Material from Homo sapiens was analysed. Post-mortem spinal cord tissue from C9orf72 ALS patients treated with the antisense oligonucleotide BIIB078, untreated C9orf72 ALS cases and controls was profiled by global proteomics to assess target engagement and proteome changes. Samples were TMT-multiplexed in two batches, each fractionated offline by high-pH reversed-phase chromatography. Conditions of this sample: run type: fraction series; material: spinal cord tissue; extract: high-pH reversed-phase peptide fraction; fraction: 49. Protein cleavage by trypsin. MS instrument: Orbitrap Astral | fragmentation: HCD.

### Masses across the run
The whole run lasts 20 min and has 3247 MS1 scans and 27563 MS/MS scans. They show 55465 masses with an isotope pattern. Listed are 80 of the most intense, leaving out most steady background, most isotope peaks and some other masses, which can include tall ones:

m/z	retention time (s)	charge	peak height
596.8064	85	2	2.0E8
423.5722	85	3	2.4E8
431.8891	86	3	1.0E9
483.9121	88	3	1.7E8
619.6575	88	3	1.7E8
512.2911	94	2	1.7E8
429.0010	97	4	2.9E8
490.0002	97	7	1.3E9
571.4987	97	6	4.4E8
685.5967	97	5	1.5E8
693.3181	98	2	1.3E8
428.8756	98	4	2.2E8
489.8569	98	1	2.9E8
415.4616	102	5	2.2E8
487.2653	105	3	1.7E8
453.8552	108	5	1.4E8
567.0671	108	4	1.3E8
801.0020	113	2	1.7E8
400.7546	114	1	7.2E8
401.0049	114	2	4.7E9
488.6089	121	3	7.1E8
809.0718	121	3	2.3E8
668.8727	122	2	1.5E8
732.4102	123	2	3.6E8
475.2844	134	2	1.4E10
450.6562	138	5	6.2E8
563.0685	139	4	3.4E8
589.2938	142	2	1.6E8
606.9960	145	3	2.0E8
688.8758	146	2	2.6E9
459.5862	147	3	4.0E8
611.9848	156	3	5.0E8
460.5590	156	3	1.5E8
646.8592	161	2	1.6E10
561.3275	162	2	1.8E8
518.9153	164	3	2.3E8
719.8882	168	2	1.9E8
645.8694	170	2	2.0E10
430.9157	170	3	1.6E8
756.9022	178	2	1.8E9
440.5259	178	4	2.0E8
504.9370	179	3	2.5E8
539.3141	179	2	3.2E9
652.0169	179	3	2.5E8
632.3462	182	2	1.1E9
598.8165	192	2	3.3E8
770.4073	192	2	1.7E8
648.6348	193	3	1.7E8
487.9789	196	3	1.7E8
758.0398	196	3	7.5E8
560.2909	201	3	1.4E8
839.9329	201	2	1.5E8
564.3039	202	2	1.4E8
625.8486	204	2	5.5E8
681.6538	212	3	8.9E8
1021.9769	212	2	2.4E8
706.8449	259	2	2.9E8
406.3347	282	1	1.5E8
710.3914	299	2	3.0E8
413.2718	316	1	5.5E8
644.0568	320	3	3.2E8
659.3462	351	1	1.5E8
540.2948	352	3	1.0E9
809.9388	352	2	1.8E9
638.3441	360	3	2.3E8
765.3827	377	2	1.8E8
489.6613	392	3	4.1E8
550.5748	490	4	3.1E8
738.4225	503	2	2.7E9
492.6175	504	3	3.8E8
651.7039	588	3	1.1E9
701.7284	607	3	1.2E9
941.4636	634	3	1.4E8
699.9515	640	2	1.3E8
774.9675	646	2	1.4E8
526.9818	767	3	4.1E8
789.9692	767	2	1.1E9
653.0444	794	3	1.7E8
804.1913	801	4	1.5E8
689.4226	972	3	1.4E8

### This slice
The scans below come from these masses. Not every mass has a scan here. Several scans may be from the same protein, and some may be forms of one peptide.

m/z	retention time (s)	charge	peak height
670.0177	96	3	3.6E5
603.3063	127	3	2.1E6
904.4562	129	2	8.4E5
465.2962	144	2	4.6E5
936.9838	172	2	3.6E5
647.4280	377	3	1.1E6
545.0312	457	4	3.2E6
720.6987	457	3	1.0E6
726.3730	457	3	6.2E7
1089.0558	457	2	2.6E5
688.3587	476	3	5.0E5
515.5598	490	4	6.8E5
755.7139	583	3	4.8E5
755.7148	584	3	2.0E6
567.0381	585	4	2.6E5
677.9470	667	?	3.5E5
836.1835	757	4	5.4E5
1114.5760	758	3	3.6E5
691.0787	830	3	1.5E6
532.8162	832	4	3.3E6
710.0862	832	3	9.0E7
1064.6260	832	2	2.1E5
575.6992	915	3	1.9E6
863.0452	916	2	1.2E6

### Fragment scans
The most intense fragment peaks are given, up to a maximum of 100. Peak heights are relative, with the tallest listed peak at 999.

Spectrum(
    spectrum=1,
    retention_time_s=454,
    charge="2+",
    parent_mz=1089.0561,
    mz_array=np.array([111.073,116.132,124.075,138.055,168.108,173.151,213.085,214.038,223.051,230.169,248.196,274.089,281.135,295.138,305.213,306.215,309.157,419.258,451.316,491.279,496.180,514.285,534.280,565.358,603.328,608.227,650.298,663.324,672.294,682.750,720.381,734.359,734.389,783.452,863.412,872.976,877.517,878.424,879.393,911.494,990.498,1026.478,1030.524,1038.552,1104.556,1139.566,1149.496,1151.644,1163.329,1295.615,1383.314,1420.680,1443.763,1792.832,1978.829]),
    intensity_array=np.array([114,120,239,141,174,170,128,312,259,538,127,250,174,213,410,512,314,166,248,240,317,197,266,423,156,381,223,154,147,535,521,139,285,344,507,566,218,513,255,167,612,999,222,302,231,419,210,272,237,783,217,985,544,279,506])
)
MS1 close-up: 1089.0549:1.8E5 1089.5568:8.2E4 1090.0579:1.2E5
Top hit: [TMTpro]-NDEAEYIC[Carbamidomethyl]IAENK[TMTpro]
Estimated probability: 99%
Protein: Neural cell adhesion molecule 1 (NCAM1, P13591)
Peaks accounted for: {"y1": 451.316, "y2": 565.358, "y6": 1038.552, "y7": 1151.644, "y9": 1443.763, "b1": 419.258, "b2": 534.280, "b3": 663.324, "b4": 734.359, "b5": 863.412, "b6": 1026.478, "b7": 1139.566, "whole tag": 305.213}

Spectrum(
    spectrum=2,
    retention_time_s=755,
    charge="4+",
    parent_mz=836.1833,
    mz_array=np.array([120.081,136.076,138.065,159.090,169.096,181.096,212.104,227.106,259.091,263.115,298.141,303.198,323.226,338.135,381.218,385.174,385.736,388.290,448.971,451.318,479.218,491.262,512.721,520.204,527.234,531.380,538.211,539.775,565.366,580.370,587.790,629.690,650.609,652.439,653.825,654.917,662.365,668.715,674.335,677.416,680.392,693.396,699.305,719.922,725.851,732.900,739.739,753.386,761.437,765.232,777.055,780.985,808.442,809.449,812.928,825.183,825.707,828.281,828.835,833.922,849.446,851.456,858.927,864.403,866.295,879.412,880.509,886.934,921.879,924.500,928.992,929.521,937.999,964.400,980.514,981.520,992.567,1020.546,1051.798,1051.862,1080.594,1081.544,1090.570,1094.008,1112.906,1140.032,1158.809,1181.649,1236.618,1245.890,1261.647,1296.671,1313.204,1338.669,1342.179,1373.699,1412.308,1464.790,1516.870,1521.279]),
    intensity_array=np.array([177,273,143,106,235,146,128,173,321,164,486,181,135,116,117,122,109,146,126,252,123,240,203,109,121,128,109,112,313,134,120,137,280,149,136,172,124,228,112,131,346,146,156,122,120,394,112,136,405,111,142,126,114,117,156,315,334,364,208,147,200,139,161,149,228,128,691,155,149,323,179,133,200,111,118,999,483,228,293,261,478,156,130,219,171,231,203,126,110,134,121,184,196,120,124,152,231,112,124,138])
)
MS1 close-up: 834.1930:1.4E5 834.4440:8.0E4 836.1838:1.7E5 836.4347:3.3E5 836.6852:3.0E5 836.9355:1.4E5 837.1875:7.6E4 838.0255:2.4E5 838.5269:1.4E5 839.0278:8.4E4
Top hit: [TMTpro]-LIDDYGVEEEPAELPEGTSLTVDNK[TMTpro]
Estimated probability: 99%
Protein: Transcriptional activator protein Pur-alpha (PURA, Q00577)
Peaks accounted for: {"y1": 451.318, "y2": 565.366, "y3": 680.392, "y5": 880.509, "y8": 1181.649, "y11": 1464.790, "y11 2+": 732.900, "y15 2+": 937.999, "b2": 531.380, "b4": 761.437, "b5": 924.500, "b6": 981.520, "b7": 1080.594, "b9": 1338.669, "y15-H2O 2+": 928.992, "EPA internal": 298.141, "PEGT internal": 385.174, "Y immonium": 136.076}

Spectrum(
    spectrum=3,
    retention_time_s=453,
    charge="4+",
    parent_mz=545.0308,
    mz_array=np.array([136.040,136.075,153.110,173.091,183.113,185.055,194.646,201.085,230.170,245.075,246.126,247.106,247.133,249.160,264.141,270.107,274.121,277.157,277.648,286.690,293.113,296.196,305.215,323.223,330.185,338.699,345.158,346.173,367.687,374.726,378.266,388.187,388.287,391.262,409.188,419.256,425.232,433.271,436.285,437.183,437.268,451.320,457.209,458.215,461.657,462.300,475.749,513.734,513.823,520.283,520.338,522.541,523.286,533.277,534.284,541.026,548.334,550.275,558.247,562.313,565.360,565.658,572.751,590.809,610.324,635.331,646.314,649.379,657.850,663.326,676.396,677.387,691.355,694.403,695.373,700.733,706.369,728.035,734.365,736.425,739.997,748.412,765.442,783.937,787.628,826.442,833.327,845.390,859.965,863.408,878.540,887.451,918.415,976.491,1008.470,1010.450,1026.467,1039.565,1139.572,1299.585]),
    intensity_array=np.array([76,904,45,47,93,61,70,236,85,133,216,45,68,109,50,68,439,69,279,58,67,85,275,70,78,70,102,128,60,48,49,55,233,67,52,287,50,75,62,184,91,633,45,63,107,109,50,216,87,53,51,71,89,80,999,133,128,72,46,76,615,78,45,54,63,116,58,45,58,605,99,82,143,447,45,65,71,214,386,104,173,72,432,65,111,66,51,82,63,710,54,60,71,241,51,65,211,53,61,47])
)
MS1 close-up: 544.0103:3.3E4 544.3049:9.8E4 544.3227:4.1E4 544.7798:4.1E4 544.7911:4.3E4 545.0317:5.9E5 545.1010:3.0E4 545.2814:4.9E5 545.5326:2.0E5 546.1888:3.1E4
Same neutral mass as scan 1, at another charge and at about the same time. The peaks in common include scan 1's b1, b2, b3, b4, b5, b6, y1 and y2.
Top hit: [TMTpro]-NDEAEYIC[Carbamidomethyl]IAENK[TMTpro]
Estimated probability: 99%
Protein: Neural cell adhesion molecule 1 (NCAM1, P13591)
Peaks accounted for: {"y1": 451.320, "y2": 565.360, "y3": 694.403, "y4": 765.442, "y8 2+": 657.850, "b1": 419.256, "b2": 534.284, "b3": 663.326, "b4": 734.365, "b5": 863.408, "b6": 1026.467, "b8": 1299.585, "y2-NH3": 548.334, "y3-H2O": 676.396, "y3-NH3": 677.387, "y3-H2O 2+": 338.699, "y4-NH3": 748.412, "b5-H2O": 845.390, "b6-H2O": 1008.470, "a1": 391.262, "a3": 635.331, "a4": 706.369, "EA-CO internal": 173.091, "EA internal": 201.085, "DE internal": 245.075, "IC[Carbamidomethyl]-CO internal": 246.126, "YI-CO internal": 249.160, "IC[Carbamidomethyl] internal": 274.121, "YI internal": 277.157, "EY internal": 293.113, "C[Carbamidomethyl]IA internal": 345.158, "YIC[Carbamidomethyl] internal": 437.183, "Y immonium": 136.075, "whole tag": 305.215}

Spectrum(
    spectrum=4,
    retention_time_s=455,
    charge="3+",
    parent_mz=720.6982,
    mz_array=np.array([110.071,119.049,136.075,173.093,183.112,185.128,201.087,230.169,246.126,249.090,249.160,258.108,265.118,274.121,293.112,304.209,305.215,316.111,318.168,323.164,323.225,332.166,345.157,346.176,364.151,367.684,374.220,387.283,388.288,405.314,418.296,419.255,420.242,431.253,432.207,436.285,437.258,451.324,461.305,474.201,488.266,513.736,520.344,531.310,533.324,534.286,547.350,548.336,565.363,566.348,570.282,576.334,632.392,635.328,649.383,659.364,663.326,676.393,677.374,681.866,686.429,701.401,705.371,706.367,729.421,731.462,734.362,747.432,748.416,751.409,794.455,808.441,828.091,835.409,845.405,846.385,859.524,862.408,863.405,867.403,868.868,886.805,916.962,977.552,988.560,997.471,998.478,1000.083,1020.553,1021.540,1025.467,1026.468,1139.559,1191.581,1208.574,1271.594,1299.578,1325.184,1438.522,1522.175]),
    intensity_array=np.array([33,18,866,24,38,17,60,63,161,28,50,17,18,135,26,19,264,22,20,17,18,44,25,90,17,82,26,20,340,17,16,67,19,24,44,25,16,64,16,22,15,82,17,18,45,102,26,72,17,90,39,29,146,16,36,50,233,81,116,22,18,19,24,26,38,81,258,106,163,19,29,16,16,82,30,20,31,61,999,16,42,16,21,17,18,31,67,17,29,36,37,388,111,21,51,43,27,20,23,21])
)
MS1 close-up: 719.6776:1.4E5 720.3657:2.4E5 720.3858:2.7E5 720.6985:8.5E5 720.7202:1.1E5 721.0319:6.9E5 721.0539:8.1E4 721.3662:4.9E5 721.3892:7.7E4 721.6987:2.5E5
Relative to scan 3, this peptide measures about 17.02 Da lighter. Shared peaks include that scan's b1, b2, b3, b4, b5, b6, b8 and y1. Moved by the same mass: that scan's y2 to 548.336, y3 to 677.374, y4 to 748.416.
Top hit: [TMTpro]-NDEAEYIC[Carbamidomethyl]IAEN[Ammonia-loss]K[TMTpro]
Estimated probability: 70%
Protein: Neural cell adhesion molecule 1 (NCAM1, P13591), if the peptide is right
Peaks accounted for: {"y1": 451.324, "y2": 548.336, "y3": 677.374, "y4": 748.416, "y5 2+": 431.253, "y6": 1021.540, "b1": 419.255, "b2": 534.286, "b3": 663.326, "b4": 734.362, "b5": 863.405, "b6": 1026.468, "b7": 1139.559, "b8": 1299.578, "y2-NH3": 531.310, "y3-H2O": 659.364, "y12-H2O 2+": 862.408, "b5-H2O": 845.405, "b5-NH3": 846.385, "a3": 635.328, "a4": 706.367, "a5": 835.409, "a6": 998.478, "a8": 1271.594, "EA-CO internal": 173.093, "IA internal": 185.128, "EA internal": 201.087, "IC[Carbamidomethyl]-CO internal": 246.126, "EY-CO internal": 265.118, "IC[Carbamidomethyl] internal": 274.121, "EY internal": 293.112, "DEA internal": 316.111, "C[Carbamidomethyl]IA internal": 345.157, "AEY internal": 364.151, "C[Carbamidomethyl]IAE internal": 474.201, "Y immonium": 136.075, "whole tag": 305.215}

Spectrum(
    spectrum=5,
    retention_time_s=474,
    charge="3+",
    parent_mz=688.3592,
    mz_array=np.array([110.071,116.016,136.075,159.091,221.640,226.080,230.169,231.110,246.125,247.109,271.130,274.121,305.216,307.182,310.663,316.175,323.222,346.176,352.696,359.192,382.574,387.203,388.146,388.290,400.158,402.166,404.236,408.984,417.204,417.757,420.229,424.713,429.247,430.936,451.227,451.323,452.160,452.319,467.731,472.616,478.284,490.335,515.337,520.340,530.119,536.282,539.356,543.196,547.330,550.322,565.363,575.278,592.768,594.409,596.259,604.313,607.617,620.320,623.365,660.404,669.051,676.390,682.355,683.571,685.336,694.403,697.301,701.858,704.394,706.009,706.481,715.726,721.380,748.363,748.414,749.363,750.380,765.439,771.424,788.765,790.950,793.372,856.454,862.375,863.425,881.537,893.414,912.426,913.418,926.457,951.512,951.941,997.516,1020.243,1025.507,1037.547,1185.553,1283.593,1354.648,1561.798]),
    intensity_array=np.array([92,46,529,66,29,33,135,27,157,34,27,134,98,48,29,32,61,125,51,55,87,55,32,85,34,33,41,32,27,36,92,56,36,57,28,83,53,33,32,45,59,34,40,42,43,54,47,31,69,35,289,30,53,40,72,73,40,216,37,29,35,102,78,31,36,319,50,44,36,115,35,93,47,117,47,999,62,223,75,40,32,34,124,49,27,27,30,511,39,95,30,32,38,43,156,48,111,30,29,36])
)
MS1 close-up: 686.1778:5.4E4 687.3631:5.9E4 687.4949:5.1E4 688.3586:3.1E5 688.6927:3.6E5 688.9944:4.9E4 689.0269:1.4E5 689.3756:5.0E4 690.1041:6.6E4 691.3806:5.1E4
Against scan 3, the neutral mass is about 114.04 Da lighter. Shared peaks include scan 3's y1, y2, y3 and y4. Moved by the same mass: that scan's b4 to 620.320 (b3 here), b5 to 749.363 (b4 here), b6 to 912.426 (b5 here), b8 to 1185.553 (b7 here).
Top hit: [TMTpro]-DEAEYIC[Carbamidomethyl]IAENK[TMTpro]
Estimated probability: 99%
Protein: Neural cell adhesion molecule 1 (NCAM1, P13591)
Peaks accounted for: {"y1": 451.323, "y2": 565.363, "y3": 694.403, "y4": 765.439, "b3": 620.320, "b4": 749.363, "b5": 912.426, "b6": 1025.507, "b7": 1185.553, "y3-H2O": 676.390, "y4-NH3": 748.414, "a6": 997.516, "p-H2O 3+": 682.355, "IC[Carbamidomethyl]-CO internal": 246.125, "IC[Carbamidomethyl] internal": 274.121, "IC[Carbamidomethyl]I internal": 387.203, "Y immonium": 136.075, "whole tag": 305.216}

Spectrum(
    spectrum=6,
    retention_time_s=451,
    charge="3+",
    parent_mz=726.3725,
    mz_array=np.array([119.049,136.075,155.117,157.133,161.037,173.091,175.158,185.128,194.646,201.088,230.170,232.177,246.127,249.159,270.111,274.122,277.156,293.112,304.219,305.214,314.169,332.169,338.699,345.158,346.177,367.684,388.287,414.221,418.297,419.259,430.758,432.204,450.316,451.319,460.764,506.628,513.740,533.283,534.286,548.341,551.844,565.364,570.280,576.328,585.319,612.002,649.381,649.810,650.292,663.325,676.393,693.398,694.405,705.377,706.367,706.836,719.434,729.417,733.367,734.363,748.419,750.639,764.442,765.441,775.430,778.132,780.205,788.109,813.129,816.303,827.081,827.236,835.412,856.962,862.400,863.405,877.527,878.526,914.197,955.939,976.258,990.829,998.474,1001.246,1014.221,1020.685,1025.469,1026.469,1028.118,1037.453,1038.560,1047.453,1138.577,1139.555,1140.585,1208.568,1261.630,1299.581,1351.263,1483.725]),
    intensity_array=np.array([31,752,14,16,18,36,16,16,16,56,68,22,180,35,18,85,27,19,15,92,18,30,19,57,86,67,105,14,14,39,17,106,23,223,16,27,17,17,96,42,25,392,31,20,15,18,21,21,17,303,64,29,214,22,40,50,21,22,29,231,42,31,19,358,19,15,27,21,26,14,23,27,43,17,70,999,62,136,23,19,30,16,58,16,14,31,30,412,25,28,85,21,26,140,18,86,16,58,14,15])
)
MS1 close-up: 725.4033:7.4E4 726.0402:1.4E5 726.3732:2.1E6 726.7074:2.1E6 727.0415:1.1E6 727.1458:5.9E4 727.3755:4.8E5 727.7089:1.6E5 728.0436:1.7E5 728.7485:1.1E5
Same neutral mass as scan 3, in a different charge state and at about the same time. Recurring here: that scan's b4, b5, b6, b8, y1, y2, y3 and y4.
Top hit: [TMTpro]-NDEAEYIC[Carbamidomethyl]IAENK[TMTpro]
Estimated probability: 99%
Protein: Neural cell adhesion molecule 1 (NCAM1, P13591)
Peaks accounted for: {"y1": 451.319, "y2": 565.364, "y3": 694.405, "y4": 765.441, "y5": 878.526, "y6": 1038.560, "y7 2+": 576.328, "b1": 419.259, "b2": 534.286, "b3": 663.325, "b4": 734.363, "b5": 863.405, "b6": 1026.469, "b7": 1139.555, "b8": 1299.581, "y2-NH3": 548.341, "y3-H2O": 676.393, "y3-H2O 2+": 338.699, "y4-NH3": 748.419, "y5-H2O 2+": 430.758, "a4": 706.367, "a5": 835.412, "a6": 998.474, "IA-CO internal": 157.133, "EA-CO internal": 173.091, "IA internal": 185.128, "EA internal": 201.088, "IC[Carbamidomethyl]-CO internal": 246.127, "YI-CO internal": 249.159, "IC[Carbamidomethyl] internal": 274.122, "YI internal": 277.156, "EY internal": 293.112, "IAE internal": 314.169, "C[Carbamidomethyl]IA internal": 345.158, "Y immonium": 136.075, "whole tag": 305.214}

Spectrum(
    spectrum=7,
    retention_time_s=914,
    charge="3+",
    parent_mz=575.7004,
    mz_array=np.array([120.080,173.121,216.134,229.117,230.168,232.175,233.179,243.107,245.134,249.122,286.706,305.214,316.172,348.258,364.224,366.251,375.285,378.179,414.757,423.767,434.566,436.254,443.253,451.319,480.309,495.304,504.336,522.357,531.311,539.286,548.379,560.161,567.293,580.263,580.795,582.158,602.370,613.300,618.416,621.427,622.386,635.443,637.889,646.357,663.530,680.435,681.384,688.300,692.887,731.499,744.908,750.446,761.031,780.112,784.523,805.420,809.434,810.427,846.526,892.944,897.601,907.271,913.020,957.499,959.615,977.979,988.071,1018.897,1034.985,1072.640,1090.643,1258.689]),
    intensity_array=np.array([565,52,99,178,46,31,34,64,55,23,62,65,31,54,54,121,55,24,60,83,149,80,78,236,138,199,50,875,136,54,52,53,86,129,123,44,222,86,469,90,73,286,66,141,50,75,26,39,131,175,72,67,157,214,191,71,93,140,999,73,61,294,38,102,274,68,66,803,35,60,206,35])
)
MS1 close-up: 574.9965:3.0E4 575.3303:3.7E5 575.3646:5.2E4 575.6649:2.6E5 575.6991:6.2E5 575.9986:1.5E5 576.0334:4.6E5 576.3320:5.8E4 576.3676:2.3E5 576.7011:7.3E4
Top hit: [TMTpro]-VTLLDLMIAK[TMTpro]
Estimated probability: 99%
Protein: Ataxin-10 (ATXN10, Q9UBB4)
Peaks accounted for: {"y1": 451.319, "y2": 522.357, "y3": 635.443, "b3": 618.416, "b4": 731.499, "b5": 846.526, "b6": 959.615, "b7": 1090.643, "y8-NH3 2+": 602.370, "b7-H2O": 1072.640, "MIA internal": 316.172, "TLLD internal": 443.253, "whole tag": 305.214}

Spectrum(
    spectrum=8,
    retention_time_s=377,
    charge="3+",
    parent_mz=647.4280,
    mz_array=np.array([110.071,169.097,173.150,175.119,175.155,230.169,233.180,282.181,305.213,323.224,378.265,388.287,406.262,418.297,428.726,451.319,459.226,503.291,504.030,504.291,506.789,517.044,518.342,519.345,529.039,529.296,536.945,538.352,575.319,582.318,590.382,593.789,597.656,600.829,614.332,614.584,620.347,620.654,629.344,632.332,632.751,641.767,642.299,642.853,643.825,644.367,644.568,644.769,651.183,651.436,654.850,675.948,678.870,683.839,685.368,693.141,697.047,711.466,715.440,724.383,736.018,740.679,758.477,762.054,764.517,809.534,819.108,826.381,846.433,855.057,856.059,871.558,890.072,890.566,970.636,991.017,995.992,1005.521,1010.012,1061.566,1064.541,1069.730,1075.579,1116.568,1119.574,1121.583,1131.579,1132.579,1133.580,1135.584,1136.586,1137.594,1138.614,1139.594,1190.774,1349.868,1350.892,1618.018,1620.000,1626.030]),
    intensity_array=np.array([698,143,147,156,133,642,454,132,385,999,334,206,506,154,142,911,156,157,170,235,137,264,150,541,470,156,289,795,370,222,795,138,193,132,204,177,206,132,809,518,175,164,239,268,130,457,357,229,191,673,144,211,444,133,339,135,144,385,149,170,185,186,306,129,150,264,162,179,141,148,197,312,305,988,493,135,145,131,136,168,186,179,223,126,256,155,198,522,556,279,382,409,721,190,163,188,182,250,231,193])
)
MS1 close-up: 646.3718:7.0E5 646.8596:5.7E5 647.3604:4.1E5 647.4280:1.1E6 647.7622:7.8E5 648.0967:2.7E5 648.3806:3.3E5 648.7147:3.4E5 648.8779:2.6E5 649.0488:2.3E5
Top hit: [TMTpro]-TIAPALVSK[TMTpro]K[TMTpro]
Estimated probability: 99%
Protein: Alpha-enolase (ENO1, P06733)
Peaks accounted for: {"y1": 451.319, "y4": 1069.730, "y7": 1350.892, "y7 2+": 675.948, "y8 2+": 711.466, "b1": 406.262, "b2": 519.345, "b3": 590.382, "b5": 758.477, "b6": 871.558, "b7": 970.636, "a1": 378.265, "whole tag": 305.213}

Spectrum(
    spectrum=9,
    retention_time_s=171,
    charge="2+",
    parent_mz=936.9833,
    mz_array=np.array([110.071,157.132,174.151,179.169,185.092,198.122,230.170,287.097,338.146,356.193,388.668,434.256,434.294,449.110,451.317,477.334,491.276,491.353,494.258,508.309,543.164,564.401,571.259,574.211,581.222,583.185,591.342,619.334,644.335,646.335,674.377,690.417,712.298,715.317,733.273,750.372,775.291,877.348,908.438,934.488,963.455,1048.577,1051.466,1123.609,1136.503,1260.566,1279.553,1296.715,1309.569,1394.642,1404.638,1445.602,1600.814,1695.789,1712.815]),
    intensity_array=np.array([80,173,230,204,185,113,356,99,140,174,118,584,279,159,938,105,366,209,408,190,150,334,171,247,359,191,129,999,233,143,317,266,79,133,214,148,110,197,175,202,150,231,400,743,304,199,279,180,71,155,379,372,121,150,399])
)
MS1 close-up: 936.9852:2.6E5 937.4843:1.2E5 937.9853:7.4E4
Top hit: [TMTpro]-EGQMGEDGNSIK[TMTpro]
Estimated probability: 99%
Protein: Neural cell adhesion molecule 1 (NCAM1, P13591)
Peaks accounted for: {"y1": 451.317, "y2": 564.401, "b1": 434.256, "b2": 491.276, "b3": 619.334, "b4": 750.372, "b7": 1051.466, "b10": 1309.569, "y1-NH3": 434.294, "b11-H2O": 1404.638, "a3": 591.342, "DGN internal": 287.097}

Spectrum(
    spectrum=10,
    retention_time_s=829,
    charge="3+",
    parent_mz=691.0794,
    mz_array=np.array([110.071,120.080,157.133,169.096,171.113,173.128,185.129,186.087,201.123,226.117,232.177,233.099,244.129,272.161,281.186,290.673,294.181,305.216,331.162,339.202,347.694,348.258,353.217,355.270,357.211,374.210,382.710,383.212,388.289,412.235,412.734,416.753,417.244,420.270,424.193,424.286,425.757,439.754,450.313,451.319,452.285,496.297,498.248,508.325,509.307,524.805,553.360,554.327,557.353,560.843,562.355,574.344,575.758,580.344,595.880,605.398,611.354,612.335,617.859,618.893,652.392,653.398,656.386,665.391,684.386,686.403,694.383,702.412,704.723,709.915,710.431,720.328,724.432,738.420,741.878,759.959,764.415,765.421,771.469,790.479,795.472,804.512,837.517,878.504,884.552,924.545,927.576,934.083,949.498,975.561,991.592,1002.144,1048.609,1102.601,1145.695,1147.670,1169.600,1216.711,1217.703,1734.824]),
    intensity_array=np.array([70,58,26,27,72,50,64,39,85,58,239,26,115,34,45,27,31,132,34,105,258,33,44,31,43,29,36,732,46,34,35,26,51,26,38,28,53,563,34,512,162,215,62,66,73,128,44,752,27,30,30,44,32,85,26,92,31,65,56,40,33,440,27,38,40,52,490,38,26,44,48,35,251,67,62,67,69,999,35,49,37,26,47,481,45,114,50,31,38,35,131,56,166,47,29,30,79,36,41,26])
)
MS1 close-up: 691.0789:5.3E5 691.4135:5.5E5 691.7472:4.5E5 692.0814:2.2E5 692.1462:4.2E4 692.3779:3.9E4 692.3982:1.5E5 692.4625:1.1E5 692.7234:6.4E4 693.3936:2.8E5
Top hit: [TMTpro]-FGANAILGVSLAVCK[TMTpro]
Estimated probability: 99%
Protein: Alpha-enolase (ENO1, P06733) (or a close relative)
Peaks accounted for: {"y1": 451.319, "y2": 554.327, "y3": 653.398, "y4": 724.432, "y5": 837.517, "y6": 924.545, "b1": 452.285, "b2": 509.307, "b3": 580.344, "b4": 694.383, "b5": 765.421, "b6": 878.504, "b7": 991.592, "b8": 1048.609, "b9": 1147.670, "b10-H2O": 1216.711, "a1": 424.286, "AI-CO internal": 157.133, "LG internal": 171.113, "SL-CO internal": 173.128, "AI internal": 185.129, "AN internal": 186.087, "SL internal": 201.123, "GVS-H2O internal": 226.117, "GVS internal": 244.129, "SLA internal": 272.161, "LGVS internal": 357.211, "F immonium": 120.080, "whole tag": 305.216}

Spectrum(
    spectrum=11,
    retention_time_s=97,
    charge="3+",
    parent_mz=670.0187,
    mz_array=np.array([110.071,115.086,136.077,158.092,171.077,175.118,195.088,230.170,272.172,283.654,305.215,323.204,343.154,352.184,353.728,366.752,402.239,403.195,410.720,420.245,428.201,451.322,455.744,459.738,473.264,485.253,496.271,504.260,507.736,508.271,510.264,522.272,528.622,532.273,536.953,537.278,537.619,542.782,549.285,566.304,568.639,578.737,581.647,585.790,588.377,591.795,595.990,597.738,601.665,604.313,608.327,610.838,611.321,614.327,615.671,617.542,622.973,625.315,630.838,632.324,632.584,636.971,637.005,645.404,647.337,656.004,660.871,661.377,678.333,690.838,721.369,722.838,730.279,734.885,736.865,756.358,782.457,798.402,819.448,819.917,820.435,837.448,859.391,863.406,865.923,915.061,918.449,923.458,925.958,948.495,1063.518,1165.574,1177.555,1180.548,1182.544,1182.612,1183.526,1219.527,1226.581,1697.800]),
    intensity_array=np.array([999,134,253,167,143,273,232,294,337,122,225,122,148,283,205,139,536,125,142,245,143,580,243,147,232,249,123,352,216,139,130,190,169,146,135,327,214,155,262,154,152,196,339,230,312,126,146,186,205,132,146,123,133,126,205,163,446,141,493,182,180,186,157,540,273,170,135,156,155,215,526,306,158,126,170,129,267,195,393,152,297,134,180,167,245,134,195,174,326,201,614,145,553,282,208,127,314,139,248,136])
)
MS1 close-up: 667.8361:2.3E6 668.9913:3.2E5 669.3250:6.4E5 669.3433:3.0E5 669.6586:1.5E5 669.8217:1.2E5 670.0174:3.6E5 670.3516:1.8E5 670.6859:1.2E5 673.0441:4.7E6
Top hit: [TMTpro]-DETAVQDYHGHK[TMTpro]
Estimated probability: 99%
Protein: Prolyl endopeptidase (PREP, P48147)
Peaks accounted for: {"y1": 451.322, "y2": 588.377, "y3": 645.404, "y3 2+": 323.204, "y4": 782.457, "y5 2+": 473.264, "b1": 420.245, "b2": 549.285, "b4": 721.369, "b5": 820.435, "b6": 948.495, "b7": 1063.518, "b8": 1226.581, "y6-NH3 2+": 522.272, "b3-H2O": 632.324, "H immonium": 110.071, "Y immonium": 136.077, "whole tag": 305.215}

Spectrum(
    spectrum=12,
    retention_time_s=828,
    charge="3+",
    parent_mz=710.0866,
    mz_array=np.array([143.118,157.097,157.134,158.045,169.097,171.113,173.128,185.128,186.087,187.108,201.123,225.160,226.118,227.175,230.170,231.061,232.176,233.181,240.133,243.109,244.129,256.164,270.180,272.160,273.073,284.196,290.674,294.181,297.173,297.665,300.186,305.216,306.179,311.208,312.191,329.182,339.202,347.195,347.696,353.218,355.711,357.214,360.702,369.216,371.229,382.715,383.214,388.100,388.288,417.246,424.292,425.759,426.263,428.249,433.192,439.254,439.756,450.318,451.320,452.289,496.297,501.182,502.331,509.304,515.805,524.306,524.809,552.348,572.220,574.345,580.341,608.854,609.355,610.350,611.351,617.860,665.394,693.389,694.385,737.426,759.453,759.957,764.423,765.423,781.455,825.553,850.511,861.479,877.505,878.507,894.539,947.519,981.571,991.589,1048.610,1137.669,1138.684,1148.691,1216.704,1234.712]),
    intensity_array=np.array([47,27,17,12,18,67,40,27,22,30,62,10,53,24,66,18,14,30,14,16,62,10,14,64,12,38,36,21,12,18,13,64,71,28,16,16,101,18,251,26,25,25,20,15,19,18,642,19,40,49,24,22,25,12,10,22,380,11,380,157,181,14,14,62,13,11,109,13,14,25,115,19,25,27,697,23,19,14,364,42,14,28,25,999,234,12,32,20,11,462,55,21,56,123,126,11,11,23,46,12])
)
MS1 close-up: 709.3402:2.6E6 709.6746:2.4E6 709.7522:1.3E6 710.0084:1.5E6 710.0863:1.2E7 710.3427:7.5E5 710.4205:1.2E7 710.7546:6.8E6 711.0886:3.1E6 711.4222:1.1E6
Against scan 10, this peptide measures about 57.02 Da heavier. The peaks in common include that scan's b2, b3, b4, b5, b6, b7, b8 and y1. Moved by the same mass: that scan's y2 to 611.351, y4 to 781.455, y5 to 894.539, y6 to 981.571.
Top hit: [TMTpro]-FGANAILGVSLAVC[Carbamidomethyl]K[TMTpro]
Estimated probability: 99%
Protein: Alpha-enolase (ENO1, P06733) (or a close relative)
Peaks accounted for: {"y1": 451.320, "y2": 611.351, "y2 2+": 306.179, "y3 2+": 355.711, "y4": 781.455, "y5": 894.539, "y6": 981.571, "y8": 1137.669, "b2": 509.304, "b3": 580.341, "b4": 694.385, "b5": 765.423, "b6": 878.507, "b7": 991.589, "b8": 1048.610, "b10": 1234.712, "y2-NH3 2+": 297.665, "y3-NH3": 693.389, "y4-NH3": 764.423, "y4-NH3 2+": 382.715, "b6-NH3": 861.479, "b10-H2O": 1216.704, "a1": 424.292, "a3": 552.348, "a5": 737.426, "a6": 850.511, "LG-CO internal": 143.118, "GV internal": 157.097, "AI-CO internal": 157.134, "VS-H2O internal": 169.097, "LG internal": 171.113, "SL-CO internal": 173.128, "AI internal": 185.128, "AN internal": 186.087, "VS internal": 187.108, "SL internal": 201.123, "GVS-H2O internal": 226.118, "IL internal": 227.175, "GAN internal": 243.109, "GVS internal": 244.129, "LGV internal": 270.180, "SLA internal": 272.160, "ILG internal": 284.196, "LGVS internal": 357.214, "VSLA internal": 371.229, "whole tag": 305.216}

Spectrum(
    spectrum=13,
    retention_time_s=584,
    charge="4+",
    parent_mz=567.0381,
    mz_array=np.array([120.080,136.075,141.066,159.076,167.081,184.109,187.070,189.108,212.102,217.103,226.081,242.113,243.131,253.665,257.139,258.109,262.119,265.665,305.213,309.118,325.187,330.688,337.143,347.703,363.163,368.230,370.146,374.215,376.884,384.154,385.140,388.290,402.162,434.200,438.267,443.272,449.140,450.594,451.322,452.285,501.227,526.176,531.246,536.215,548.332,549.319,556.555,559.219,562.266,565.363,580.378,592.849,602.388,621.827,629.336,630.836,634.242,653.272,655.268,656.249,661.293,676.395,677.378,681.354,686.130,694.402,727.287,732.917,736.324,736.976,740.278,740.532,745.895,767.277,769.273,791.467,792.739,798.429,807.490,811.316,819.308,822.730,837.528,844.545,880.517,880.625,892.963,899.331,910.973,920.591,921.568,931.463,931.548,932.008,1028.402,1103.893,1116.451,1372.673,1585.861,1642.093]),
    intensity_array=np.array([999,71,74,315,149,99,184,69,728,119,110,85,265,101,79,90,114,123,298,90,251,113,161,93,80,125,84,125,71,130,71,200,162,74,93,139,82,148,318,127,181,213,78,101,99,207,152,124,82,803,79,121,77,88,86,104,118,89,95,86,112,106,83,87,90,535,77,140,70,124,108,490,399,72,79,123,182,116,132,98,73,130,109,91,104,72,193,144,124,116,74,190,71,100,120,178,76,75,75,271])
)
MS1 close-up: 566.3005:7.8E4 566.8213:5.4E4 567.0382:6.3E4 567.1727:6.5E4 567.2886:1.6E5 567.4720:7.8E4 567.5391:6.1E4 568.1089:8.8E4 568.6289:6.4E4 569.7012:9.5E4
Top hit: DATNVGDEGGFAPNILENK[TMTpro]
Estimated probability: 90%
Protein: Alpha-enolase (ENO1, P06733)
Peaks accounted for: {"y1": 451.322, "y2": 565.363, "y3": 694.402, "y3 2+": 347.703, "y4": 807.490, "y5": 920.591, "b2": 187.070, "b4": 402.162, "b5": 501.227, "y2-NH3": 548.332, "y3-H2O": 676.395, "y3-NH3": 677.378, "y5-NH3 2+": 452.285, "y8-H2O 2+": 592.849, "b4-H2O": 384.154, "b4-NH3": 385.140, "b7-H2O": 655.268, "b7-NH3": 656.249, "b10-NH3": 899.331, "b12-H2O": 1116.451, "a2": 159.076, "GGF internal": 262.119, "PNI internal": 325.187, "PNILEN internal": 681.354, "F immonium": 120.080, "whole tag": 305.213}

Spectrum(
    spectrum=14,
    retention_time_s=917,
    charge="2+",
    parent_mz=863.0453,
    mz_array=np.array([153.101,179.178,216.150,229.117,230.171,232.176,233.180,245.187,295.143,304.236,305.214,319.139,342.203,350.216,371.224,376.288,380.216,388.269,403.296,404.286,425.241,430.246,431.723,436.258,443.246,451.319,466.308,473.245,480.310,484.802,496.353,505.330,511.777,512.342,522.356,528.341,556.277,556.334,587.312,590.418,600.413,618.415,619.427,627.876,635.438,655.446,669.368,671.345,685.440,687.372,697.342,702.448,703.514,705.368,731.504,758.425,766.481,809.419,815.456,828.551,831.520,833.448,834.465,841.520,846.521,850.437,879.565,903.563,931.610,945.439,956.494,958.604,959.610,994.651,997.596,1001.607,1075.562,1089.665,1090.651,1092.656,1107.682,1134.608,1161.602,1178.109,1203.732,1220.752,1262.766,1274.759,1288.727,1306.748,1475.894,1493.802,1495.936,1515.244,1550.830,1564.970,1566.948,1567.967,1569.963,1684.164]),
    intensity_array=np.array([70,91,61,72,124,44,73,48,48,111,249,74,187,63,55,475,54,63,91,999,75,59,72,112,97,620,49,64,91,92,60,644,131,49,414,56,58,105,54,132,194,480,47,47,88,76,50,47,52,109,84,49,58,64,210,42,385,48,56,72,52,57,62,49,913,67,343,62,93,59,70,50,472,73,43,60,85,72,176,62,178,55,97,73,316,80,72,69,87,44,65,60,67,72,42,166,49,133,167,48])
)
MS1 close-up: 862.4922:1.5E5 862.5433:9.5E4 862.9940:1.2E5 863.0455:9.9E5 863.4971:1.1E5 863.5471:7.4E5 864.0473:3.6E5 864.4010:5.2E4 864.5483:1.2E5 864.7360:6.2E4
The same neutral mass as scan 7, at another charge and at about the same time. Shared peaks include scan 7's b3, b4, b5, b6, b7, y1, y2 and y3.
Top hit: [TMTpro]-VTLLDLMIAK[TMTpro]
Estimated probability: 99%
Protein: Ataxin-10 (ATXN10, Q9UBB4)
Peaks accounted for: {"y1": 451.319, "y2": 522.356, "y3": 635.438, "y4": 766.481, "y5": 879.565, "y7": 1107.682, "y8": 1220.752, "b1": 404.286, "b2": 505.330, "b3": 618.415, "b4": 731.504, "b5": 846.521, "b6": 959.610, "b7": 1090.651, "b8": 1203.732, "b9": 1274.759, "y7-H2O": 1089.665, "a1": 376.288, "a3": 590.418, "a6": 931.610, "LD internal": 229.117, "LLD internal": 342.203, "TLLD internal": 443.246, "LDLM internal": 473.245, "whole tag": 305.214}

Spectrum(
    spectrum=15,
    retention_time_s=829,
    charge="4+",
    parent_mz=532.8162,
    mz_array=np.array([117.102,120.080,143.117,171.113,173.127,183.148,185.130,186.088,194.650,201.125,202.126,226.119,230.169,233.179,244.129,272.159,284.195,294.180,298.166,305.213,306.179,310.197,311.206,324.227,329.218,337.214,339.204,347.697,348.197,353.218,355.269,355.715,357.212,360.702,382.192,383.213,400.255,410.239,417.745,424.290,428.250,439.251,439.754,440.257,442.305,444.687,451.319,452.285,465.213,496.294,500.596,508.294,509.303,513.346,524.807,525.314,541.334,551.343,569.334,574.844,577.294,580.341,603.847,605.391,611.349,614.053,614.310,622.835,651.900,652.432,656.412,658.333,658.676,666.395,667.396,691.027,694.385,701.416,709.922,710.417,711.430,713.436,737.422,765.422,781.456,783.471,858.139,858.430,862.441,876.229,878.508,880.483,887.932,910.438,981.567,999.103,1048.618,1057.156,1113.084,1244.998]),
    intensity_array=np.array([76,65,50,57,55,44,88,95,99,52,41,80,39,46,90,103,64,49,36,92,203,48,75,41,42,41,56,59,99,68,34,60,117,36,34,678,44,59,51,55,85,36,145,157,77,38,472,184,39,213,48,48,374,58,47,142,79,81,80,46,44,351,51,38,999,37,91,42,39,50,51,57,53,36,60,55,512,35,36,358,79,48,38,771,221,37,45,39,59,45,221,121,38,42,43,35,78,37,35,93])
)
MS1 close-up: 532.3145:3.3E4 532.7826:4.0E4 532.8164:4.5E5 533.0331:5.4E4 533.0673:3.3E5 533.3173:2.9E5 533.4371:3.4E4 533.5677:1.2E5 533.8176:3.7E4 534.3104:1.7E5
The same neutral mass as scan 12, at another charge and at about the same time. Recurring here: that scan's b6, b8, y1, y2, y2 2+, y3 2+, y4 and y6.
Top hit: [TMTpro]-FGANAILGVSLAVC[Carbamidomethyl]K[TMTpro]
Estimated probability: 99%
Protein: Alpha-enolase (ENO1, P06733) (or a close relative)
Peaks accounted for: {"y1": 451.319, "y2": 611.349, "y2 2+": 306.179, "y3": 710.417, "y3 2+": 355.715, "y4": 781.456, "y6": 981.567, "y8 2+": 569.334, "b1": 452.285, "b2": 509.303, "b3": 580.341, "b4": 694.385, "b5": 765.422, "b6": 878.508, "b8": 1048.618, "a1": 424.290, "a5": 737.422, "LG-CO internal": 143.117, "LG internal": 171.113, "SL-CO internal": 173.127, "AI internal": 185.130, "AN internal": 186.088, "SL internal": 201.125, "GVS-H2O internal": 226.119, "GVS internal": 244.129, "SLA internal": 272.159, "ILG internal": 284.195, "LGVS internal": 357.212, "F immonium": 120.080, "whole tag": 305.213}

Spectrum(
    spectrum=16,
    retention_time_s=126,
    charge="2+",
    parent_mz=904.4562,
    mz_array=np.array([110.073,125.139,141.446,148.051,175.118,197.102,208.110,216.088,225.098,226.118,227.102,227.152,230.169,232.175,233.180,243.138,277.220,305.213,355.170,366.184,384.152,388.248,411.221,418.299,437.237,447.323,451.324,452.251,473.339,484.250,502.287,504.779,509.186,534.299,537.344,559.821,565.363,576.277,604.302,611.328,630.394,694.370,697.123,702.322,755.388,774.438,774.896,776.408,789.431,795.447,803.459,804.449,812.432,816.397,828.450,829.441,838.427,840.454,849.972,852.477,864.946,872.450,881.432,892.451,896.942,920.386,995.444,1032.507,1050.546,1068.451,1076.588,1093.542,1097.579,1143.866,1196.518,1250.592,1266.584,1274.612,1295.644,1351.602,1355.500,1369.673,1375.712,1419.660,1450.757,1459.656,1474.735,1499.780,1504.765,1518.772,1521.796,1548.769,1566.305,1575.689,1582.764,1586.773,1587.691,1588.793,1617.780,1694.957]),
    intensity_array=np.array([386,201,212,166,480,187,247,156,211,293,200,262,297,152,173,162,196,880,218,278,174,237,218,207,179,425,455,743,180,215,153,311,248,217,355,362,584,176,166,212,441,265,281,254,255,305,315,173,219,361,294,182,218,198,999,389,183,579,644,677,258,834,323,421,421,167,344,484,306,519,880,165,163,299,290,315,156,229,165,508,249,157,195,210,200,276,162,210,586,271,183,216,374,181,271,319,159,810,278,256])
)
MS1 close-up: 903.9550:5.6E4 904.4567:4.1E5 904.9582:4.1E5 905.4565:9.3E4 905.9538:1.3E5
Top hit: [TMTpro]-M[Oxidation]IEM[Oxidation]DGTENK[TMTpro]
Estimated probability: 90%
Protein: Alpha-enolase (ENO1, P06733)
Peaks accounted for: {"y1": 451.324, "y2": 565.363, "y4": 795.447, "y5": 852.477, "y6 2+": 484.250, "b1": 452.251, "b3": 694.370, "y7-CH4SO": 1050.546, "b6-H2O": 995.444, "a2": 537.344, "whole tag": 305.213}

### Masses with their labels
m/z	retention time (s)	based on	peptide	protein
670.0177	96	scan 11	[TMTpro]-DETAVQDYHGHK[TMTpro]	PREP
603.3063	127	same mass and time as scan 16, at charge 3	[TMTpro]-M[Oxidation]IEM[Oxidation]DGTENK[TMTpro]	ENO1
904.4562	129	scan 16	[TMTpro]-M[Oxidation]IEM[Oxidation]DGTENK[TMTpro]	ENO1
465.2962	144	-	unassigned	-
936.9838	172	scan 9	[TMTpro]-EGQMGEDGNSIK[TMTpro]	NCAM1
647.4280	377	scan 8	[TMTpro]-TIAPALVSK[TMTpro]K[TMTpro]	ENO1
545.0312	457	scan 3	[TMTpro]-NDEAEYIC[Carbamidomethyl]IAENK[TMTpro]	NCAM1
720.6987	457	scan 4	[TMTpro]-NDEAEYIC[Carbamidomethyl]IAEN[Ammonia-loss]K[TMTpro] (uncertain)	NCAM1, if the peptide is right
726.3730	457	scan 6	[TMTpro]-NDEAEYIC[Carbamidomethyl]IAENK[TMTpro]	NCAM1
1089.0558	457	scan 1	[TMTpro]-NDEAEYIC[Carbamidomethyl]IAENK[TMTpro]	NCAM1
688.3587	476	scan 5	[TMTpro]-DEAEYIC[Carbamidomethyl]IAENK[TMTpro]	NCAM1
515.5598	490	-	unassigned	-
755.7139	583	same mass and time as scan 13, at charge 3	DATNVGDEGGFAPNILENK[TMTpro]	ENO1
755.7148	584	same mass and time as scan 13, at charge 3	DATNVGDEGGFAPNILENK[TMTpro]	ENO1
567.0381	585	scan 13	DATNVGDEGGFAPNILENK[TMTpro]	ENO1
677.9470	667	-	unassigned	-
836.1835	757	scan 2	[TMTpro]-LIDDYGVEEEPAELPEGTSLTVDNK[TMTpro]	PURA
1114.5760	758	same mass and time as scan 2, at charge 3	[TMTpro]-LIDDYGVEEEPAELPEGTSLTVDNK[TMTpro]	PURA
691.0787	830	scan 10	[TMTpro]-FGANAILGVSLAVCK[TMTpro]	ENO1 (or a close relative)
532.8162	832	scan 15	[TMTpro]-FGANAILGVSLAVC[Carbamidomethyl]K[TMTpro]	ENO1 (or a close relative)
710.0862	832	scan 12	[TMTpro]-FGANAILGVSLAVC[Carbamidomethyl]K[TMTpro]	ENO1 (or a close relative)
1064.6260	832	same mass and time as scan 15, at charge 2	[TMTpro]-FGANAILGVSLAVC[Carbamidomethyl]K[TMTpro]	ENO1 (or a close relative)
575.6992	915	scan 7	[TMTpro]-VTLLDLMIAK[TMTpro]	ATXN10
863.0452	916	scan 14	[TMTpro]-VTLLDLMIAK[TMTpro]	ATXN10

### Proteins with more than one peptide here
- Scans 1, 3, 5, 6 and 9: 3 peptides of Neural cell adhesion molecule 1 (NCAM1, P13591). These scans cover residues 280-292 and 618-629 of its 858 residues. Scan 4 may belong here too.
- Scans 8, 10, 12, 13, 15 and 16: 4 peptides of Alpha-enolase (ENO1, P06733). These scans cover residues 72-81, 94-103, 106-120 and 203-221 of its 434 residues. 1 of the peptides could also come from a close relative.